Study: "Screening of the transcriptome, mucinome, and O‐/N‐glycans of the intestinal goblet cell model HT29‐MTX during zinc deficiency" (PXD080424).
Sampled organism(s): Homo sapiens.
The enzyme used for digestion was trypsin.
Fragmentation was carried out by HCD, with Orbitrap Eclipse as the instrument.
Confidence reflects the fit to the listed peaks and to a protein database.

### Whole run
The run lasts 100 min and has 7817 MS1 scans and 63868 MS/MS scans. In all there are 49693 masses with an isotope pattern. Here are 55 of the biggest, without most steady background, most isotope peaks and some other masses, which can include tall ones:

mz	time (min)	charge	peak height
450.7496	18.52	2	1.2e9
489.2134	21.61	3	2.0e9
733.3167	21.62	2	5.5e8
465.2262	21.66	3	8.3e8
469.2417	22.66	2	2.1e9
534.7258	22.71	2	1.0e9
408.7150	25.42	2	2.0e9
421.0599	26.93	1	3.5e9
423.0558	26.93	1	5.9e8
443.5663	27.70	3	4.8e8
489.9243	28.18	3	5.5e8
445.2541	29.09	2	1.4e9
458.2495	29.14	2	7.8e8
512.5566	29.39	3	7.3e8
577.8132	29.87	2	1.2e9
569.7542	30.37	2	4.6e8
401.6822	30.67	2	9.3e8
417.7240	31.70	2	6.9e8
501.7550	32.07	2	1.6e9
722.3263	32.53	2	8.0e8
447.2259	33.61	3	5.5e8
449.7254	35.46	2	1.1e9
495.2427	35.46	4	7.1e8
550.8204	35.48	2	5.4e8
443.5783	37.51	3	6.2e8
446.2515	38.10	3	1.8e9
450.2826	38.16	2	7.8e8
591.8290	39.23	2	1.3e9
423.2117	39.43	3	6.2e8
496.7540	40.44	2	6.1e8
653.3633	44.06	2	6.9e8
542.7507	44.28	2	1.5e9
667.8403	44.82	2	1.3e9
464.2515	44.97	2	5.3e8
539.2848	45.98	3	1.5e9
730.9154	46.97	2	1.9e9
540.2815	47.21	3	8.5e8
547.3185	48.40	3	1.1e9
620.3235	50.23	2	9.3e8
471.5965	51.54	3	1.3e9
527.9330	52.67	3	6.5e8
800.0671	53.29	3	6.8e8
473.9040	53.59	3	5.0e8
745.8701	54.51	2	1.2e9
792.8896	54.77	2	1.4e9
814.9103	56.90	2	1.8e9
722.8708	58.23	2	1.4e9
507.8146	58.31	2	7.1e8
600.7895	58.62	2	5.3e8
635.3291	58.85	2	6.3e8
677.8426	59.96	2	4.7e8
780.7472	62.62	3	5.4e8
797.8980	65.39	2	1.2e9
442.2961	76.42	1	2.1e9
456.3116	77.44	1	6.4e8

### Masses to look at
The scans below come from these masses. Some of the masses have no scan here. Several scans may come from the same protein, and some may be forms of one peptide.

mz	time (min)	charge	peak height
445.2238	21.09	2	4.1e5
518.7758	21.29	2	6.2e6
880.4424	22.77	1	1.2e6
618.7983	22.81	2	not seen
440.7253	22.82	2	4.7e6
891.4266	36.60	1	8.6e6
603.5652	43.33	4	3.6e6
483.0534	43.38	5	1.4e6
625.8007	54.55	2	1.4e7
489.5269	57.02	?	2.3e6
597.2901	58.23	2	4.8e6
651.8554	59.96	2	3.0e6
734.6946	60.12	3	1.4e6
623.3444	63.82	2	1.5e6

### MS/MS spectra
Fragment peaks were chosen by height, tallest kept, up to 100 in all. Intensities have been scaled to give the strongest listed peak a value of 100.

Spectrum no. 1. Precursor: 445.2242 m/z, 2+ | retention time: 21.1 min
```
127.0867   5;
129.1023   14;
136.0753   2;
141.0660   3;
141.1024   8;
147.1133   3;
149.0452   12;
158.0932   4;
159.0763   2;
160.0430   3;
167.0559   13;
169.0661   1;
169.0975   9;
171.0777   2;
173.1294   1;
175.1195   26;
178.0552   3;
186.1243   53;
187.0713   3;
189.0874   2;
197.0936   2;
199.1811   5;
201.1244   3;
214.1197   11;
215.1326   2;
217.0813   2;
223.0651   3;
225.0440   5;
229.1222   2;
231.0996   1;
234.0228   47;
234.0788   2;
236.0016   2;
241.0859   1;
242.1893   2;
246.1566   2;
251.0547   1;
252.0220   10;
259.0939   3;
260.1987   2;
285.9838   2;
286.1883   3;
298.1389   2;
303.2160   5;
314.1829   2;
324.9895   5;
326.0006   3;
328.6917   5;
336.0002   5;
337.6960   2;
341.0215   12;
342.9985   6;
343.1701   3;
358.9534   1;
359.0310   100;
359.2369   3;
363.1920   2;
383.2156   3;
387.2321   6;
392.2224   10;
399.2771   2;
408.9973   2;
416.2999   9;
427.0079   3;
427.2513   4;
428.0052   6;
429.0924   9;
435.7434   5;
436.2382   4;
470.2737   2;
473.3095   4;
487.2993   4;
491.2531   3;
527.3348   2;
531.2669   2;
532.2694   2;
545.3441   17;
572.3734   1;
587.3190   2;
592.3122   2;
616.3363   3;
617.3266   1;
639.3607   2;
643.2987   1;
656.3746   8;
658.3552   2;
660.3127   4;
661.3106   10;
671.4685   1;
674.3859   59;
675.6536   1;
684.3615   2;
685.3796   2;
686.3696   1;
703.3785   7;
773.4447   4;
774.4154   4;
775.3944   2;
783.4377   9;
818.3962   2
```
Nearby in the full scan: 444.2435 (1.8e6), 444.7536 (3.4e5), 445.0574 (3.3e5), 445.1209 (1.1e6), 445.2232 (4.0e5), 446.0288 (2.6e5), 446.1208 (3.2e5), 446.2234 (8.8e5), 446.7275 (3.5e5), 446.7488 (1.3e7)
Shortlist:
#1 ADSEQLAR (90%)
Ions assigned: {"y1-NH3": 158.0932, "a2": 159.0763, "y1": 175.1195, "b2": 187.0713, "y2": 246.1566, "y3": 359.2369, "y4-NH3": 470.2737, "y4": 487.2993, "y5": 616.3363, "y6": 703.3785, "y7": 818.3962}

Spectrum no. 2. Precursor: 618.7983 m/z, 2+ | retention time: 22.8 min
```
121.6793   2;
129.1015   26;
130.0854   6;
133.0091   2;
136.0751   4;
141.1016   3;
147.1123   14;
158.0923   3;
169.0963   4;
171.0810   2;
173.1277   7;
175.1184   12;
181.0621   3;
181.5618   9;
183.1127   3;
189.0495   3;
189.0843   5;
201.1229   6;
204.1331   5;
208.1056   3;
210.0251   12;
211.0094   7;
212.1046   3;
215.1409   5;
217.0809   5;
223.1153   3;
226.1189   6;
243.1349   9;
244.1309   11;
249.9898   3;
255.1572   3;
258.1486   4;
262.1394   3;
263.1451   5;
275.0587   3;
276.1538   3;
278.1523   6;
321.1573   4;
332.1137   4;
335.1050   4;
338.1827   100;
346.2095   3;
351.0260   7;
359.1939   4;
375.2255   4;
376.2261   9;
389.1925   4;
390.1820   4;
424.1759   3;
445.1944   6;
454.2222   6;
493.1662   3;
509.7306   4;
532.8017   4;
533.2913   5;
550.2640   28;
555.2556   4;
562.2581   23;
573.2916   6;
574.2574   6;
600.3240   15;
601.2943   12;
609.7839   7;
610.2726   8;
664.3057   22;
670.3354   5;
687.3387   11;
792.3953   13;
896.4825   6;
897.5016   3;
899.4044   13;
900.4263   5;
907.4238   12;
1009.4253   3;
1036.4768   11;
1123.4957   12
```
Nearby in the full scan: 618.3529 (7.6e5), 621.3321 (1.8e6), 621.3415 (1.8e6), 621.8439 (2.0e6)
Shortlist:
#1 ISEDKNPDYR (99%)
Ions assigned: {"Imm-Y": 136.0751, "y1-NH3": 158.0923, "a2": 173.1277, "y1": 175.1184, "b2-H2O": 183.1127, "b2": 201.1229, "int(NP)": 212.1046, "int(SE)": 217.0809, "int(DK)": 244.1309, "y2-NH3": 321.1573, "y2": 338.1827, "b4": 445.1944, "y7 2+": 454.2222, "y8-H2O 2+": 509.7306, "y4": 550.2640, "y9 2+": 562.2581, "b5": 573.2916, "prec-H2O 2+": 609.7839, "prec-NH3 2+": 610.2726, "y5": 664.3057, "b6": 687.3387, "y6": 792.3953, "b8": 899.4044, "y7": 907.4238, "y8": 1036.4768, "y9": 1123.4957}

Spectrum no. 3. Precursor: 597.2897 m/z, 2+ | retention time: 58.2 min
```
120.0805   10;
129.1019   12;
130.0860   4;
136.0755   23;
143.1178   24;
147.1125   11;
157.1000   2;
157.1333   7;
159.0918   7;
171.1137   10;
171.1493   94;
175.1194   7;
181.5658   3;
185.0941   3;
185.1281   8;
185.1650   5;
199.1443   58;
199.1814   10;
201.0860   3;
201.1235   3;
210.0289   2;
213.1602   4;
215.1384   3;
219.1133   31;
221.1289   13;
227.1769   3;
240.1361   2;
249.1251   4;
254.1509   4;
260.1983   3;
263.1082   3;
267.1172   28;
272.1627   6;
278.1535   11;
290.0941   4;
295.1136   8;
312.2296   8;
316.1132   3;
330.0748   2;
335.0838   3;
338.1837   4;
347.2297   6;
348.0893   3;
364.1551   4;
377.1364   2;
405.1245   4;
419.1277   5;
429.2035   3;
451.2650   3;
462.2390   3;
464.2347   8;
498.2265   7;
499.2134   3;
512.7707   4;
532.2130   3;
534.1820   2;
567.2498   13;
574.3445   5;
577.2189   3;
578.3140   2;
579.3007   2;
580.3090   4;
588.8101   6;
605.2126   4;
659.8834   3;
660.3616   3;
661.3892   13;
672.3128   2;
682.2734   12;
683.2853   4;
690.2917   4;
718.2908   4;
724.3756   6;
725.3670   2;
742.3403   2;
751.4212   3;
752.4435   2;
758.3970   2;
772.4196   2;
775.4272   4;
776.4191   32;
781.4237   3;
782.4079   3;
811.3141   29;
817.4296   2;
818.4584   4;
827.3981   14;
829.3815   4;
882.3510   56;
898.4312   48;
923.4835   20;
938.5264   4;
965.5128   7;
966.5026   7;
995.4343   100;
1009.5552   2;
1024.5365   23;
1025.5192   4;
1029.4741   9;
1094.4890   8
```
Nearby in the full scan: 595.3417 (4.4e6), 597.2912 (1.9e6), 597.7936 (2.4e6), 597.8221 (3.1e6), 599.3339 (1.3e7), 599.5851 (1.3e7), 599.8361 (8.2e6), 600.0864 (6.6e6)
Shortlist:
#1 VVLAEDCWMK (99%)
Ions assigned: {"y1-H2O": 129.1019, "y1-NH3": 130.0860, "y1": 147.1125, "int(LA-CO)": 157.1333, "Imm-W": 159.0918, "a2": 171.1493, "int(LA)": 185.1281, "int(VL-CO)": 185.1650, "b2": 199.1443, "int(AE)": 201.0860, "int(VL)": 213.1602, "y2": 278.1535, "int(CW)": 290.0941, "b3": 312.2296, "int(AED)": 316.1132, "int(EDC-H2O)": 330.0748, "int(EDC)": 348.0893, "int(DCW)": 405.1245, "int(AEDC)": 419.1277, "y3": 464.2347, "y8 2+": 498.2265, "y4": 567.2498, "y5": 682.2734, "y6": 811.3141, "y7": 882.3510, "y8": 995.4343, "y9": 1094.4890}

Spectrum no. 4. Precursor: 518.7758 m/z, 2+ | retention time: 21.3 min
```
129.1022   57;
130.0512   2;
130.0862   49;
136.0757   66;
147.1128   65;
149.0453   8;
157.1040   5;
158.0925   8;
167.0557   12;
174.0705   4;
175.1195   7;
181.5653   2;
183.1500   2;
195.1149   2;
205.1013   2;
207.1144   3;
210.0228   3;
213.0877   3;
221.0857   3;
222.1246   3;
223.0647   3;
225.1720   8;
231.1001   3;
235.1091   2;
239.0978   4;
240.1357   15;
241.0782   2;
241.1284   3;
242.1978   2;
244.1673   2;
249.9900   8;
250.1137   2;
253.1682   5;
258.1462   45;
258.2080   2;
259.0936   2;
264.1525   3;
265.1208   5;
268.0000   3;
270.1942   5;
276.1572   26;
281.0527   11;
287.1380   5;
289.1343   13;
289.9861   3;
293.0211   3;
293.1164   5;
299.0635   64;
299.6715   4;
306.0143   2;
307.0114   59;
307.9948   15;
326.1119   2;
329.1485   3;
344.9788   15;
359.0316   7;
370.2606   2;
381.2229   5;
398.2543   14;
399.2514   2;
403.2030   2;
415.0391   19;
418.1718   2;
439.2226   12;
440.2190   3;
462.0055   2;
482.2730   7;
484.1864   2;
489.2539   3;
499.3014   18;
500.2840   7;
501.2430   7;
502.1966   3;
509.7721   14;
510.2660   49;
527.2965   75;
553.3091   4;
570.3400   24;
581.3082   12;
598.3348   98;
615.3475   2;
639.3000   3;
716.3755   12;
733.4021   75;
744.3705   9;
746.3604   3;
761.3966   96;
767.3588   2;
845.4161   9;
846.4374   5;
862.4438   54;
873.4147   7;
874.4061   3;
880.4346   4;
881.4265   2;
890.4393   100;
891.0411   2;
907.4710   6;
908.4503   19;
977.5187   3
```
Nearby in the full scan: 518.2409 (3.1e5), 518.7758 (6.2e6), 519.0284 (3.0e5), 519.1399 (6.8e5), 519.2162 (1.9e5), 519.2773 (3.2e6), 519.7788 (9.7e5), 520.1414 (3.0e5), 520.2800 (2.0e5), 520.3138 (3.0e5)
Shortlist:
#1 RIQEAYEK (99%)
Ions assigned: {"y1-H2O": 129.1022, "y1-NH3": 130.0862, "Imm-Y": 136.0757, "y1": 147.1128, "int(AY-CO)": 207.1144, "int(AY)": 235.1091, "a2": 242.1978, "b2-NH3": 253.1682, "y2-H2O": 258.1462, "b4 2+": 264.1525, "int(YE-CO)": 265.1208, "b2": 270.1942, "y2": 276.1572, "int(YE)": 293.1164, "b5 2+": 299.6715, "int(QEA)": 329.1485, "a3": 370.2606, "b3-NH3": 381.2229, "b3": 398.2543, "y3": 439.2226, "a4": 499.3014, "prec-H2O 2+": 509.7721, "y4": 510.2660, "b4": 527.2965, "a5": 570.3400, "b5-NH3": 581.3082, "b5": 598.3348, "y5": 639.3000, "a6": 733.4021, "b6-NH3": 744.3705, "b6": 761.3966, "y6": 767.3588, "y7-H2O": 862.4438, "b7-NH3": 873.4147, "y7": 880.4346, "b7": 890.4393}

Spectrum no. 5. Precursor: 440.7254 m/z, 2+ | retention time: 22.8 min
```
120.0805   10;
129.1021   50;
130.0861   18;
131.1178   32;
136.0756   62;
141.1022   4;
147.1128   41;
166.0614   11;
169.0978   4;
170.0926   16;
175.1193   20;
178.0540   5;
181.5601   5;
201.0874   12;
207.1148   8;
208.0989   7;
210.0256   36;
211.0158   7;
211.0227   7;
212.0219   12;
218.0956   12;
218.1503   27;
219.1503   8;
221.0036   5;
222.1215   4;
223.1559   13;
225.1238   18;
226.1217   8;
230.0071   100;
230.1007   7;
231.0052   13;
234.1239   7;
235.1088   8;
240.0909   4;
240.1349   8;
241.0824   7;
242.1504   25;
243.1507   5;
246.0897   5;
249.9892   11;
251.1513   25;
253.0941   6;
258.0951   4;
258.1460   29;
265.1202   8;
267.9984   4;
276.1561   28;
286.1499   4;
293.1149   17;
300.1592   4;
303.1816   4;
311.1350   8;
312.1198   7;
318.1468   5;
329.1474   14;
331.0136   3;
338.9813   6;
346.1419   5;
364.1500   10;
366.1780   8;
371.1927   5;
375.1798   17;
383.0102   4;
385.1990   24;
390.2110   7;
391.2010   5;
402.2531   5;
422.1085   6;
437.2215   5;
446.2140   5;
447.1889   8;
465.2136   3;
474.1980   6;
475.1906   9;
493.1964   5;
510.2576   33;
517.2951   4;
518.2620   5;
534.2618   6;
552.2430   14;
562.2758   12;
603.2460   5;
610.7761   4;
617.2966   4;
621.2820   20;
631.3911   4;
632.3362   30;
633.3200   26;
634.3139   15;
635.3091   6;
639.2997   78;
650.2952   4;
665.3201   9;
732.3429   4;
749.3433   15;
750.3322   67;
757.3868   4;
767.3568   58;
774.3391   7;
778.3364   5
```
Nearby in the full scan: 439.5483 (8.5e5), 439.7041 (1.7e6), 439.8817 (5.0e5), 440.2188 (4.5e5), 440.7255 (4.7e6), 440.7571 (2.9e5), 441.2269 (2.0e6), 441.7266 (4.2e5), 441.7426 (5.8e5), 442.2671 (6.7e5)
Compared with scan 4, the neutral mass is about 156.10 Da lighter. Recurring here: that scan's y1, y2, y4, y5 and y6. Shifted by that mass: scan 4's b3 to 242.1504 (b2 here), b4 to 371.1927 (b3 here).
Shortlist:
#1 IQEAYEK (95%)
Ions assigned: {"y1-H2O": 129.1021, "y1-NH3": 130.0861, "Imm-Y": 136.0756, "y1": 147.1128, "b2-NH3": 225.1238, "b2": 242.1504, "y2-H2O": 258.1460, "y2": 276.1561, "int(QEA-H2O)": 311.1350, "int(QEA)": 329.1474, "int(EAY-H2O)": 346.1419, "int(EAY)": 364.1500, "b3": 371.1927, "y6-H2O 2+": 375.1798, "int(EAYE)": 493.1964, "y4": 510.2576, "y5-H2O": 621.2820, "y5": 639.2997, "y6-H2O": 749.3433, "y6-NH3": 750.3322, "y6": 767.3568}

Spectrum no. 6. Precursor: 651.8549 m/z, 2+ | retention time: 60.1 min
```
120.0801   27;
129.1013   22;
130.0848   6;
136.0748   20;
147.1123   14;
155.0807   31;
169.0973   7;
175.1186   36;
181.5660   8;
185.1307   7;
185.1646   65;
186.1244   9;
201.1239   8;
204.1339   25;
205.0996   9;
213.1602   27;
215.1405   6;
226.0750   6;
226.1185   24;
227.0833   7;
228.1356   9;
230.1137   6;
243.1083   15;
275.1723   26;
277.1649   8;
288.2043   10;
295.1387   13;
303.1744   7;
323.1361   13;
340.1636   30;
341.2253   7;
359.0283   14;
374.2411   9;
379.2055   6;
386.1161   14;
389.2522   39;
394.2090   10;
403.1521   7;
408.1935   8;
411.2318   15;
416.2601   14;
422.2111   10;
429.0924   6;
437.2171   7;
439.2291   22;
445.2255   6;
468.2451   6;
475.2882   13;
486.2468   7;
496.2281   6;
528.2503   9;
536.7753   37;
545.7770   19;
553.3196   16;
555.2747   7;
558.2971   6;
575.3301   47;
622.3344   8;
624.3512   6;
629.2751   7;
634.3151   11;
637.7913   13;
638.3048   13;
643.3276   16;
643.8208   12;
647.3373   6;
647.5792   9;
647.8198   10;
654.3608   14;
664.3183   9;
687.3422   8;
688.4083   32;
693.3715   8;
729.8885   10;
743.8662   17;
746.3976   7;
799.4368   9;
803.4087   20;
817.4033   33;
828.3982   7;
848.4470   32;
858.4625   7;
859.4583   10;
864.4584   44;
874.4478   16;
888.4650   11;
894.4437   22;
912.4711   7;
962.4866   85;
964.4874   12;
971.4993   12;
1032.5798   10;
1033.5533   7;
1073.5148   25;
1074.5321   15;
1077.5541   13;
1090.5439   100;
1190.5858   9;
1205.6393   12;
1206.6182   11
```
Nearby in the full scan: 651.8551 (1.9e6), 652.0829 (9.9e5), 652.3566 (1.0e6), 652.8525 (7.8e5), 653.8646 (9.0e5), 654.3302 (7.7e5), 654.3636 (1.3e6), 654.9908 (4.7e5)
Shortlist:
#1 LVQNC(+57.02)LWTLR (99%)
Ions assigned: {"y1": 175.1186, "a2": 185.1646, "b2": 213.1602, "y2": 288.2043, "y3": 389.2522, "y8-H2O 2+": 536.7753, "y8 2+": 545.7770, "y4-NH3": 558.2971, "y4": 575.3301, "y5": 688.4083, "y6": 848.4470, "y7": 962.4866, "y8-NH3": 1073.5148, "y8": 1090.5439}

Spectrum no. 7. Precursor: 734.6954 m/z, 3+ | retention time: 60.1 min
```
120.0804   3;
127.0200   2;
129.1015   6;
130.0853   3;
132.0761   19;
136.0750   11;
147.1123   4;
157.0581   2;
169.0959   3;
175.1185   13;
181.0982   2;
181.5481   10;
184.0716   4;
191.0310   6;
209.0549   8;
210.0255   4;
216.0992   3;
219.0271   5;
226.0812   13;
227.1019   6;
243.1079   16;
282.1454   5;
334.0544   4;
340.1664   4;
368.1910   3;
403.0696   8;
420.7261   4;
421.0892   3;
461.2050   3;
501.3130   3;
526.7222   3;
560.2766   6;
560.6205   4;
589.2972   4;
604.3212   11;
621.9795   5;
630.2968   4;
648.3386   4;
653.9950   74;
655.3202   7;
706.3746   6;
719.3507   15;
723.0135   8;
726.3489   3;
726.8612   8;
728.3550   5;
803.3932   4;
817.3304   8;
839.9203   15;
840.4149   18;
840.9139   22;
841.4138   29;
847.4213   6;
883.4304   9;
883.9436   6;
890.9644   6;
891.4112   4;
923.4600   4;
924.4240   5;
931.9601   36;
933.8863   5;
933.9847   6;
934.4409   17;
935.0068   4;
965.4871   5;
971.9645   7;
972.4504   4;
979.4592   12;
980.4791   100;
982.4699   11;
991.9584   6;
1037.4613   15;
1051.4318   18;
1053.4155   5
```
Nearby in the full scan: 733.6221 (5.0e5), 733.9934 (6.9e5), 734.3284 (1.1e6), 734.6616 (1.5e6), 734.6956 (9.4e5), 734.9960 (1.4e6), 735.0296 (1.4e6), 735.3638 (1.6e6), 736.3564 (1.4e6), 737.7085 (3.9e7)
Shortlist:
#1 NQPPSPEFVARPVGVCSMMR (90%)
Ions assigned: {"Imm-F": 120.0804, "y1": 175.1185, "b2-NH3": 226.0812, "b2": 243.1079, "int(PPS)": 282.1454, "b3": 340.1664, "int(SPEF)": 461.2050, "y13 2+": 726.8612, "b16 2+": 839.9203, "b16 2+ isotope": 840.4149, "b16 2+ 2nd isotope": 840.9139, "b16 2+ 3rd isotope": 841.4138, "b17 2+": 883.4304, "y17-NH3 2+": 923.4600, "y17 2+": 931.9601, "y18-NH3 2+": 971.9645, "y9": 979.4592, "y18 2+": 980.4791}

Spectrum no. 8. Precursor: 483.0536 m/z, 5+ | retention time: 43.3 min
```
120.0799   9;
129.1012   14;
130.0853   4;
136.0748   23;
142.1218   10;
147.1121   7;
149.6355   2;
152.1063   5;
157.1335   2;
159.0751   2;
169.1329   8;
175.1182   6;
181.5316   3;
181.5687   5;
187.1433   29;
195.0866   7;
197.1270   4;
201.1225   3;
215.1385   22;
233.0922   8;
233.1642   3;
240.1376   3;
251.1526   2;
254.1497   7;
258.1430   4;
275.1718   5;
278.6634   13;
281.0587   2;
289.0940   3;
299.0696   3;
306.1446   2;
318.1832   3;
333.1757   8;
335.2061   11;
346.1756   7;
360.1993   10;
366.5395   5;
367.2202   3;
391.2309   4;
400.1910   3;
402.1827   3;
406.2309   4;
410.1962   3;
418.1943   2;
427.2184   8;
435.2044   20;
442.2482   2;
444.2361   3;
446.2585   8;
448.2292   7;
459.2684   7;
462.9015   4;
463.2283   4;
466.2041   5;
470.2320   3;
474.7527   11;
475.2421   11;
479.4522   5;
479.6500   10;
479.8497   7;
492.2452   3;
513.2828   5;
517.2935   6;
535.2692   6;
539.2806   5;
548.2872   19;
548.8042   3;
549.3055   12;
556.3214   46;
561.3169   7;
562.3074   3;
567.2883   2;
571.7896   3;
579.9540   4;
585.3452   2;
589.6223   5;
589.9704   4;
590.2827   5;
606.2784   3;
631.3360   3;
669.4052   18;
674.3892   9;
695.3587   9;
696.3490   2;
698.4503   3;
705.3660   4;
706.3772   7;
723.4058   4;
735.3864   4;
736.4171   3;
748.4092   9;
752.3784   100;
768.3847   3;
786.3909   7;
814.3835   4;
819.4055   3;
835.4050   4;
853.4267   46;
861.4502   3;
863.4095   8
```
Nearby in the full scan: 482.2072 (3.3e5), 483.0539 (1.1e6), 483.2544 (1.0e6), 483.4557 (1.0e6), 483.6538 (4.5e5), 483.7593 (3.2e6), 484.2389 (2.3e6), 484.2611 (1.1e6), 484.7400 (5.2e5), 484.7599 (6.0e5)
Shortlist:
#1 HGPVGLLHVDAHTDTTDKALGEK (90%)
Ions assigned: {"y1-H2O": 129.1012, "y1-NH3": 130.0853, "y1": 147.1121, "b2": 195.0866, "y7 3+": 254.1497, "y2-H2O": 258.1430, "y3": 333.1757, "b8 2+": 406.2309, "y21 5+": 444.2361, "y4": 446.2585, "b5": 448.2292, "y13 3+": 462.9015, "prec-H2O 5+": 479.4522, "prec-NH3 5+": 479.6500, "prec-NH3 5+ isotope": 479.8497, "b10 2+": 513.2828, "y5": 517.2935, "y10 2+": 539.2806, "b11 2+": 548.8042, "b6": 561.3169, "y16 3+": 579.9540, "b17 3+": 589.6223, "b7": 674.3892}

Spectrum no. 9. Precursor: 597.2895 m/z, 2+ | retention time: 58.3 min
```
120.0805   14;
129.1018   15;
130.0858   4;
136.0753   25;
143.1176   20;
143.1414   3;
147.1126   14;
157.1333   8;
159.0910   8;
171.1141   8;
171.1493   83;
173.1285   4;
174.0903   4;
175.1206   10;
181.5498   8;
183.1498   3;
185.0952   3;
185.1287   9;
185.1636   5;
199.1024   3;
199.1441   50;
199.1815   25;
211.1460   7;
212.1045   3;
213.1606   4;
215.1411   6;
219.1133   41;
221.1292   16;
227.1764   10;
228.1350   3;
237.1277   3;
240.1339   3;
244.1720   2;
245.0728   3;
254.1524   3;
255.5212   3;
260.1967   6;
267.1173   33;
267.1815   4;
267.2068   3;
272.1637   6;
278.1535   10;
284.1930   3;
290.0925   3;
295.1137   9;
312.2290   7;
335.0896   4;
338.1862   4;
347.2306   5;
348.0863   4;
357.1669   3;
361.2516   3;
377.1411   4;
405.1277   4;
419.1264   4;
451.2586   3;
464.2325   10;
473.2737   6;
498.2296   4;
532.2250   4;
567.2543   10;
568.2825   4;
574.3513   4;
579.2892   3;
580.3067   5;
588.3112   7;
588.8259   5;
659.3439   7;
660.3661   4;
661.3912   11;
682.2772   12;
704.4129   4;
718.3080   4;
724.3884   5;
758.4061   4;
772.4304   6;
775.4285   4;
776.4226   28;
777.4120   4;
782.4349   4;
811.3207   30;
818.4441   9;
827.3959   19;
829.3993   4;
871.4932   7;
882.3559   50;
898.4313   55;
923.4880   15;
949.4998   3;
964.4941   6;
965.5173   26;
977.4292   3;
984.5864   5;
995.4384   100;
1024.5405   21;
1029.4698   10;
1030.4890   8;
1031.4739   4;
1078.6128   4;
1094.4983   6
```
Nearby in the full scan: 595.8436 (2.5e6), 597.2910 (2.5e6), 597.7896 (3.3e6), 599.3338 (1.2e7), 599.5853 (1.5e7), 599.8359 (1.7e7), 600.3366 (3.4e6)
Same precursor as scan 3 and at about the same time. Shared peaks include scan 3's y2, y3, y5, y6, y7, y8, y8 2+ and y9.
Shortlist:
#1 VVLAEDCWMK (99%)
Ions assigned: {"y1-H2O": 129.1018, "y1-NH3": 130.0858, "y1": 147.1126, "Imm-W": 159.0910, "a2": 171.1493, "b2": 199.1441, "y2": 278.1535, "b3": 312.2290, "int(EDC)": 348.0863, "int(AEDC)": 419.1264, "y3": 464.2325, "y8 2+": 498.2296, "y5": 682.2772, "y6": 811.3207, "y7": 882.3559, "y8-H2O": 977.4292, "y8": 995.4384, "b9-H2O": 1029.4698, "y9": 1094.4983}

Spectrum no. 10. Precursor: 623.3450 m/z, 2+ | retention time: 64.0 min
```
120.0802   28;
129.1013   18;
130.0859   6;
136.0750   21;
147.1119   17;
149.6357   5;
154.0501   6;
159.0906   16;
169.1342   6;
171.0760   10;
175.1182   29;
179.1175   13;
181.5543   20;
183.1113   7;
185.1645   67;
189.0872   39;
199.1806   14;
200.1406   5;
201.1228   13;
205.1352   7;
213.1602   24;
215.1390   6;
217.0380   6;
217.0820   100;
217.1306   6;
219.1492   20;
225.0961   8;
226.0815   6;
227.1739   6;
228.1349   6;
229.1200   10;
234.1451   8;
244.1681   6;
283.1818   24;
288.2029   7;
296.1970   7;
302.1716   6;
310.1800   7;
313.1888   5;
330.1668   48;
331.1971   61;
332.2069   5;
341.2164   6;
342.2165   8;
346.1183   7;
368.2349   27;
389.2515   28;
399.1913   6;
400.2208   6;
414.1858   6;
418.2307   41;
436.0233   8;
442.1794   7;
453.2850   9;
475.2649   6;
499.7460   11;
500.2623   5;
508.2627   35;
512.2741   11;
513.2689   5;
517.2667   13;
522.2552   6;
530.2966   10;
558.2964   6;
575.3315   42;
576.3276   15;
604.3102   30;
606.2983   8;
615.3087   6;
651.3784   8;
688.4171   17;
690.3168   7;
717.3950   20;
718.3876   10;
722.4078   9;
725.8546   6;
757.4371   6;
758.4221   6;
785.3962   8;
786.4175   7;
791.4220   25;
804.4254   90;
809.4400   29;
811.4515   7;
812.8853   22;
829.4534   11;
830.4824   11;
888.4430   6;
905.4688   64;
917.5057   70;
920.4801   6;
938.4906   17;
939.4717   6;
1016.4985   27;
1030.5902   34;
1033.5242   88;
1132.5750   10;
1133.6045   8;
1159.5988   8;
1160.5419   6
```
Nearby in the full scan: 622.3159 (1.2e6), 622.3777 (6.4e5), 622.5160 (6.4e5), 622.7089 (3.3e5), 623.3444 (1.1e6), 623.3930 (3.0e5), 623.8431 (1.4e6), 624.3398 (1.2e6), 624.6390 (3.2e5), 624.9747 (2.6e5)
Compared with scan 6, this peptide measures about 57.02 Da lighter. The peaks in common include that scan's b2, y1, y2, y3, y4 and y5. Shifted by that mass, divided by the ion's charge: scan 6's y6 to 791.4220, y7 to 905.4688, y8 to 1033.5242, y8 2+ to 517.2667.
Shortlist:
#1 LVQNCLWTLR (99%)
Ions assigned: {"Imm-W": 159.0906, "y1": 175.1182, "a2": 185.1645, "b2": 213.1602, "y2": 288.2029, "b3": 341.2164, "int(QNC)": 346.1183, "y3": 389.2515, "y8-H2O 2+": 508.2627, "y8 2+": 517.2667, "y4-NH3": 558.2964, "y4": 575.3315, "y5": 688.4171, "y6": 791.4220, "y7-NH3": 888.4430, "y7": 905.4688, "y8-NH3": 1016.4985, "y8": 1033.5242}

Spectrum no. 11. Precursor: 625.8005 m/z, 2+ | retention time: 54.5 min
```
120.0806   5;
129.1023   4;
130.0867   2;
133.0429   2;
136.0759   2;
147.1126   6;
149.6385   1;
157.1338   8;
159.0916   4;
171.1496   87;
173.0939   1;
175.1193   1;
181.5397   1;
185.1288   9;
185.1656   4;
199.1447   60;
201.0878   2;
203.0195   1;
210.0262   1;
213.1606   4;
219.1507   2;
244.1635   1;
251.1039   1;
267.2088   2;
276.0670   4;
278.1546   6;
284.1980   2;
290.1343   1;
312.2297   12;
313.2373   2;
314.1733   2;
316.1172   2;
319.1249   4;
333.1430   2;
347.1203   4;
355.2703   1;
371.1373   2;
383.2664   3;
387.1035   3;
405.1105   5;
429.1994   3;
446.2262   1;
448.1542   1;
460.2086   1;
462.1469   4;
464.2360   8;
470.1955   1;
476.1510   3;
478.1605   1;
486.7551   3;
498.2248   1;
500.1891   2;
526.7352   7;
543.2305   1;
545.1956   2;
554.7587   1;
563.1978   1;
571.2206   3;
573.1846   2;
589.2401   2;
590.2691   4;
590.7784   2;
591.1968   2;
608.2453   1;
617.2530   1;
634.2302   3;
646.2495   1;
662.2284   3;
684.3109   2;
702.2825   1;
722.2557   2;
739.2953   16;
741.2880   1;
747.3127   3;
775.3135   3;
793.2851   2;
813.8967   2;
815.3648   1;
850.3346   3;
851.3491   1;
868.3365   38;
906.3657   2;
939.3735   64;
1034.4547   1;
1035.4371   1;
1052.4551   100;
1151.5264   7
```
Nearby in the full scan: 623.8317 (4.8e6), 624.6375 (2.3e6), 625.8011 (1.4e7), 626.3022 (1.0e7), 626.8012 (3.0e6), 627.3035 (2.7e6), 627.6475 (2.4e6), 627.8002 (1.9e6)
Against scan 3, this peptide measures about 57.02 Da heavier. The peaks in common include scan 3's b2, b3, y1, y2 and y3. Shifted by that mass, divided by the ion's charge: scan 3's y5 to 739.2953, y6 to 868.3365, y7 to 939.3735, y8 to 1052.4551, y8 2+ to 526.7352.
Shortlist:
#1 VVLAEDC(+57.02)WMK (99%)
Ions assigned: {"y1-H2O": 129.1023, "y1-NH3": 130.0867, "Imm-C(cam)": 133.0429, "y1": 147.1126, "int(LA-CO)": 157.1338, "Imm-W": 159.0916, "a2": 171.1496, "int(AE-CO)": 173.0939, "int(LA)": 185.1288, "int(VL-CO)": 185.1656, "b2": 199.1447, "int(AE)": 201.0878, "int(VL)": 213.1606, "int(DC(+57.02))": 276.0670, "y2": 278.1546, "int(VLA)": 284.1980, "b3": 312.2297, "int(LAE)": 314.1733, "int(AED)": 316.1172, "int(C(+57.02)W-CO)": 319.1249, "int(C(+57.02)W)": 347.1203, "a4": 355.2703, "b4": 383.2664, "int(EDC(+57.02))": 405.1105, "int(LAED)": 429.1994, "y3-H2O": 446.2262, "int(DC(+57.02)W)": 462.1469, "y3": 464.2360, "y7 2+": 470.1955, "int(C(+57.02)WM)": 478.1605, "y8 2+": 526.7352, "y5": 739.2953, "y6-H2O": 850.3346, "y6": 868.3365, "y7": 939.3735, "y8-H2O": 1034.4547, "y8-NH3": 1035.4371, "y8": 1052.4551, "y9": 1151.5264}

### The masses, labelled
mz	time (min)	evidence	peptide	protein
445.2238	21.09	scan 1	ADSEQLAR	ROCK2
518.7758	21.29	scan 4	RIQEAYEK	AGMAT
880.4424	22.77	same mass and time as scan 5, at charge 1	IQEAYEK	AGMAT
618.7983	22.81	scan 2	ISEDKNPDYR	JUP
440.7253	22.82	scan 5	IQEAYEK	AGMAT
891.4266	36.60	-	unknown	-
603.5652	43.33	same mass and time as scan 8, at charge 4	HGPVGLLHVDAHTDTTDKALGEK	AGMAT
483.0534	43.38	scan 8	HGPVGLLHVDAHTDTTDKALGEK	AGMAT
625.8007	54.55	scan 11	VVLAEDC(+57.02)WMK	AGMAT
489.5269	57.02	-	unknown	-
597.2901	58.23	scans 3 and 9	VVLAEDCWMK	AGMAT
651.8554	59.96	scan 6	LVQNC(+57.02)LWTLR	JUP (or a close relative)
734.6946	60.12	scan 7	NQPPSPEFVARPVGVCSMMR	AGMAT
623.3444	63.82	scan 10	LVQNCLWTLR	JUP (or a close relative)

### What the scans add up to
- Scans 2, 6 and 10: 2 peptides of Junction plakoglobin (JUP, P14923). These scans cover residues 368-377 and 652-661 of its 745 residues. 1 of the peptides could also come from a close relative.
- Scans 3, 4, 5, 7, 8, 9 and 11: 5 peptides of Guanidino acid hydrolase, mitochondrial (AGMAT, Q9BSE5). These scans cover residues 42-61, 140-147, 176-198 and 244-253 of its 352 residues.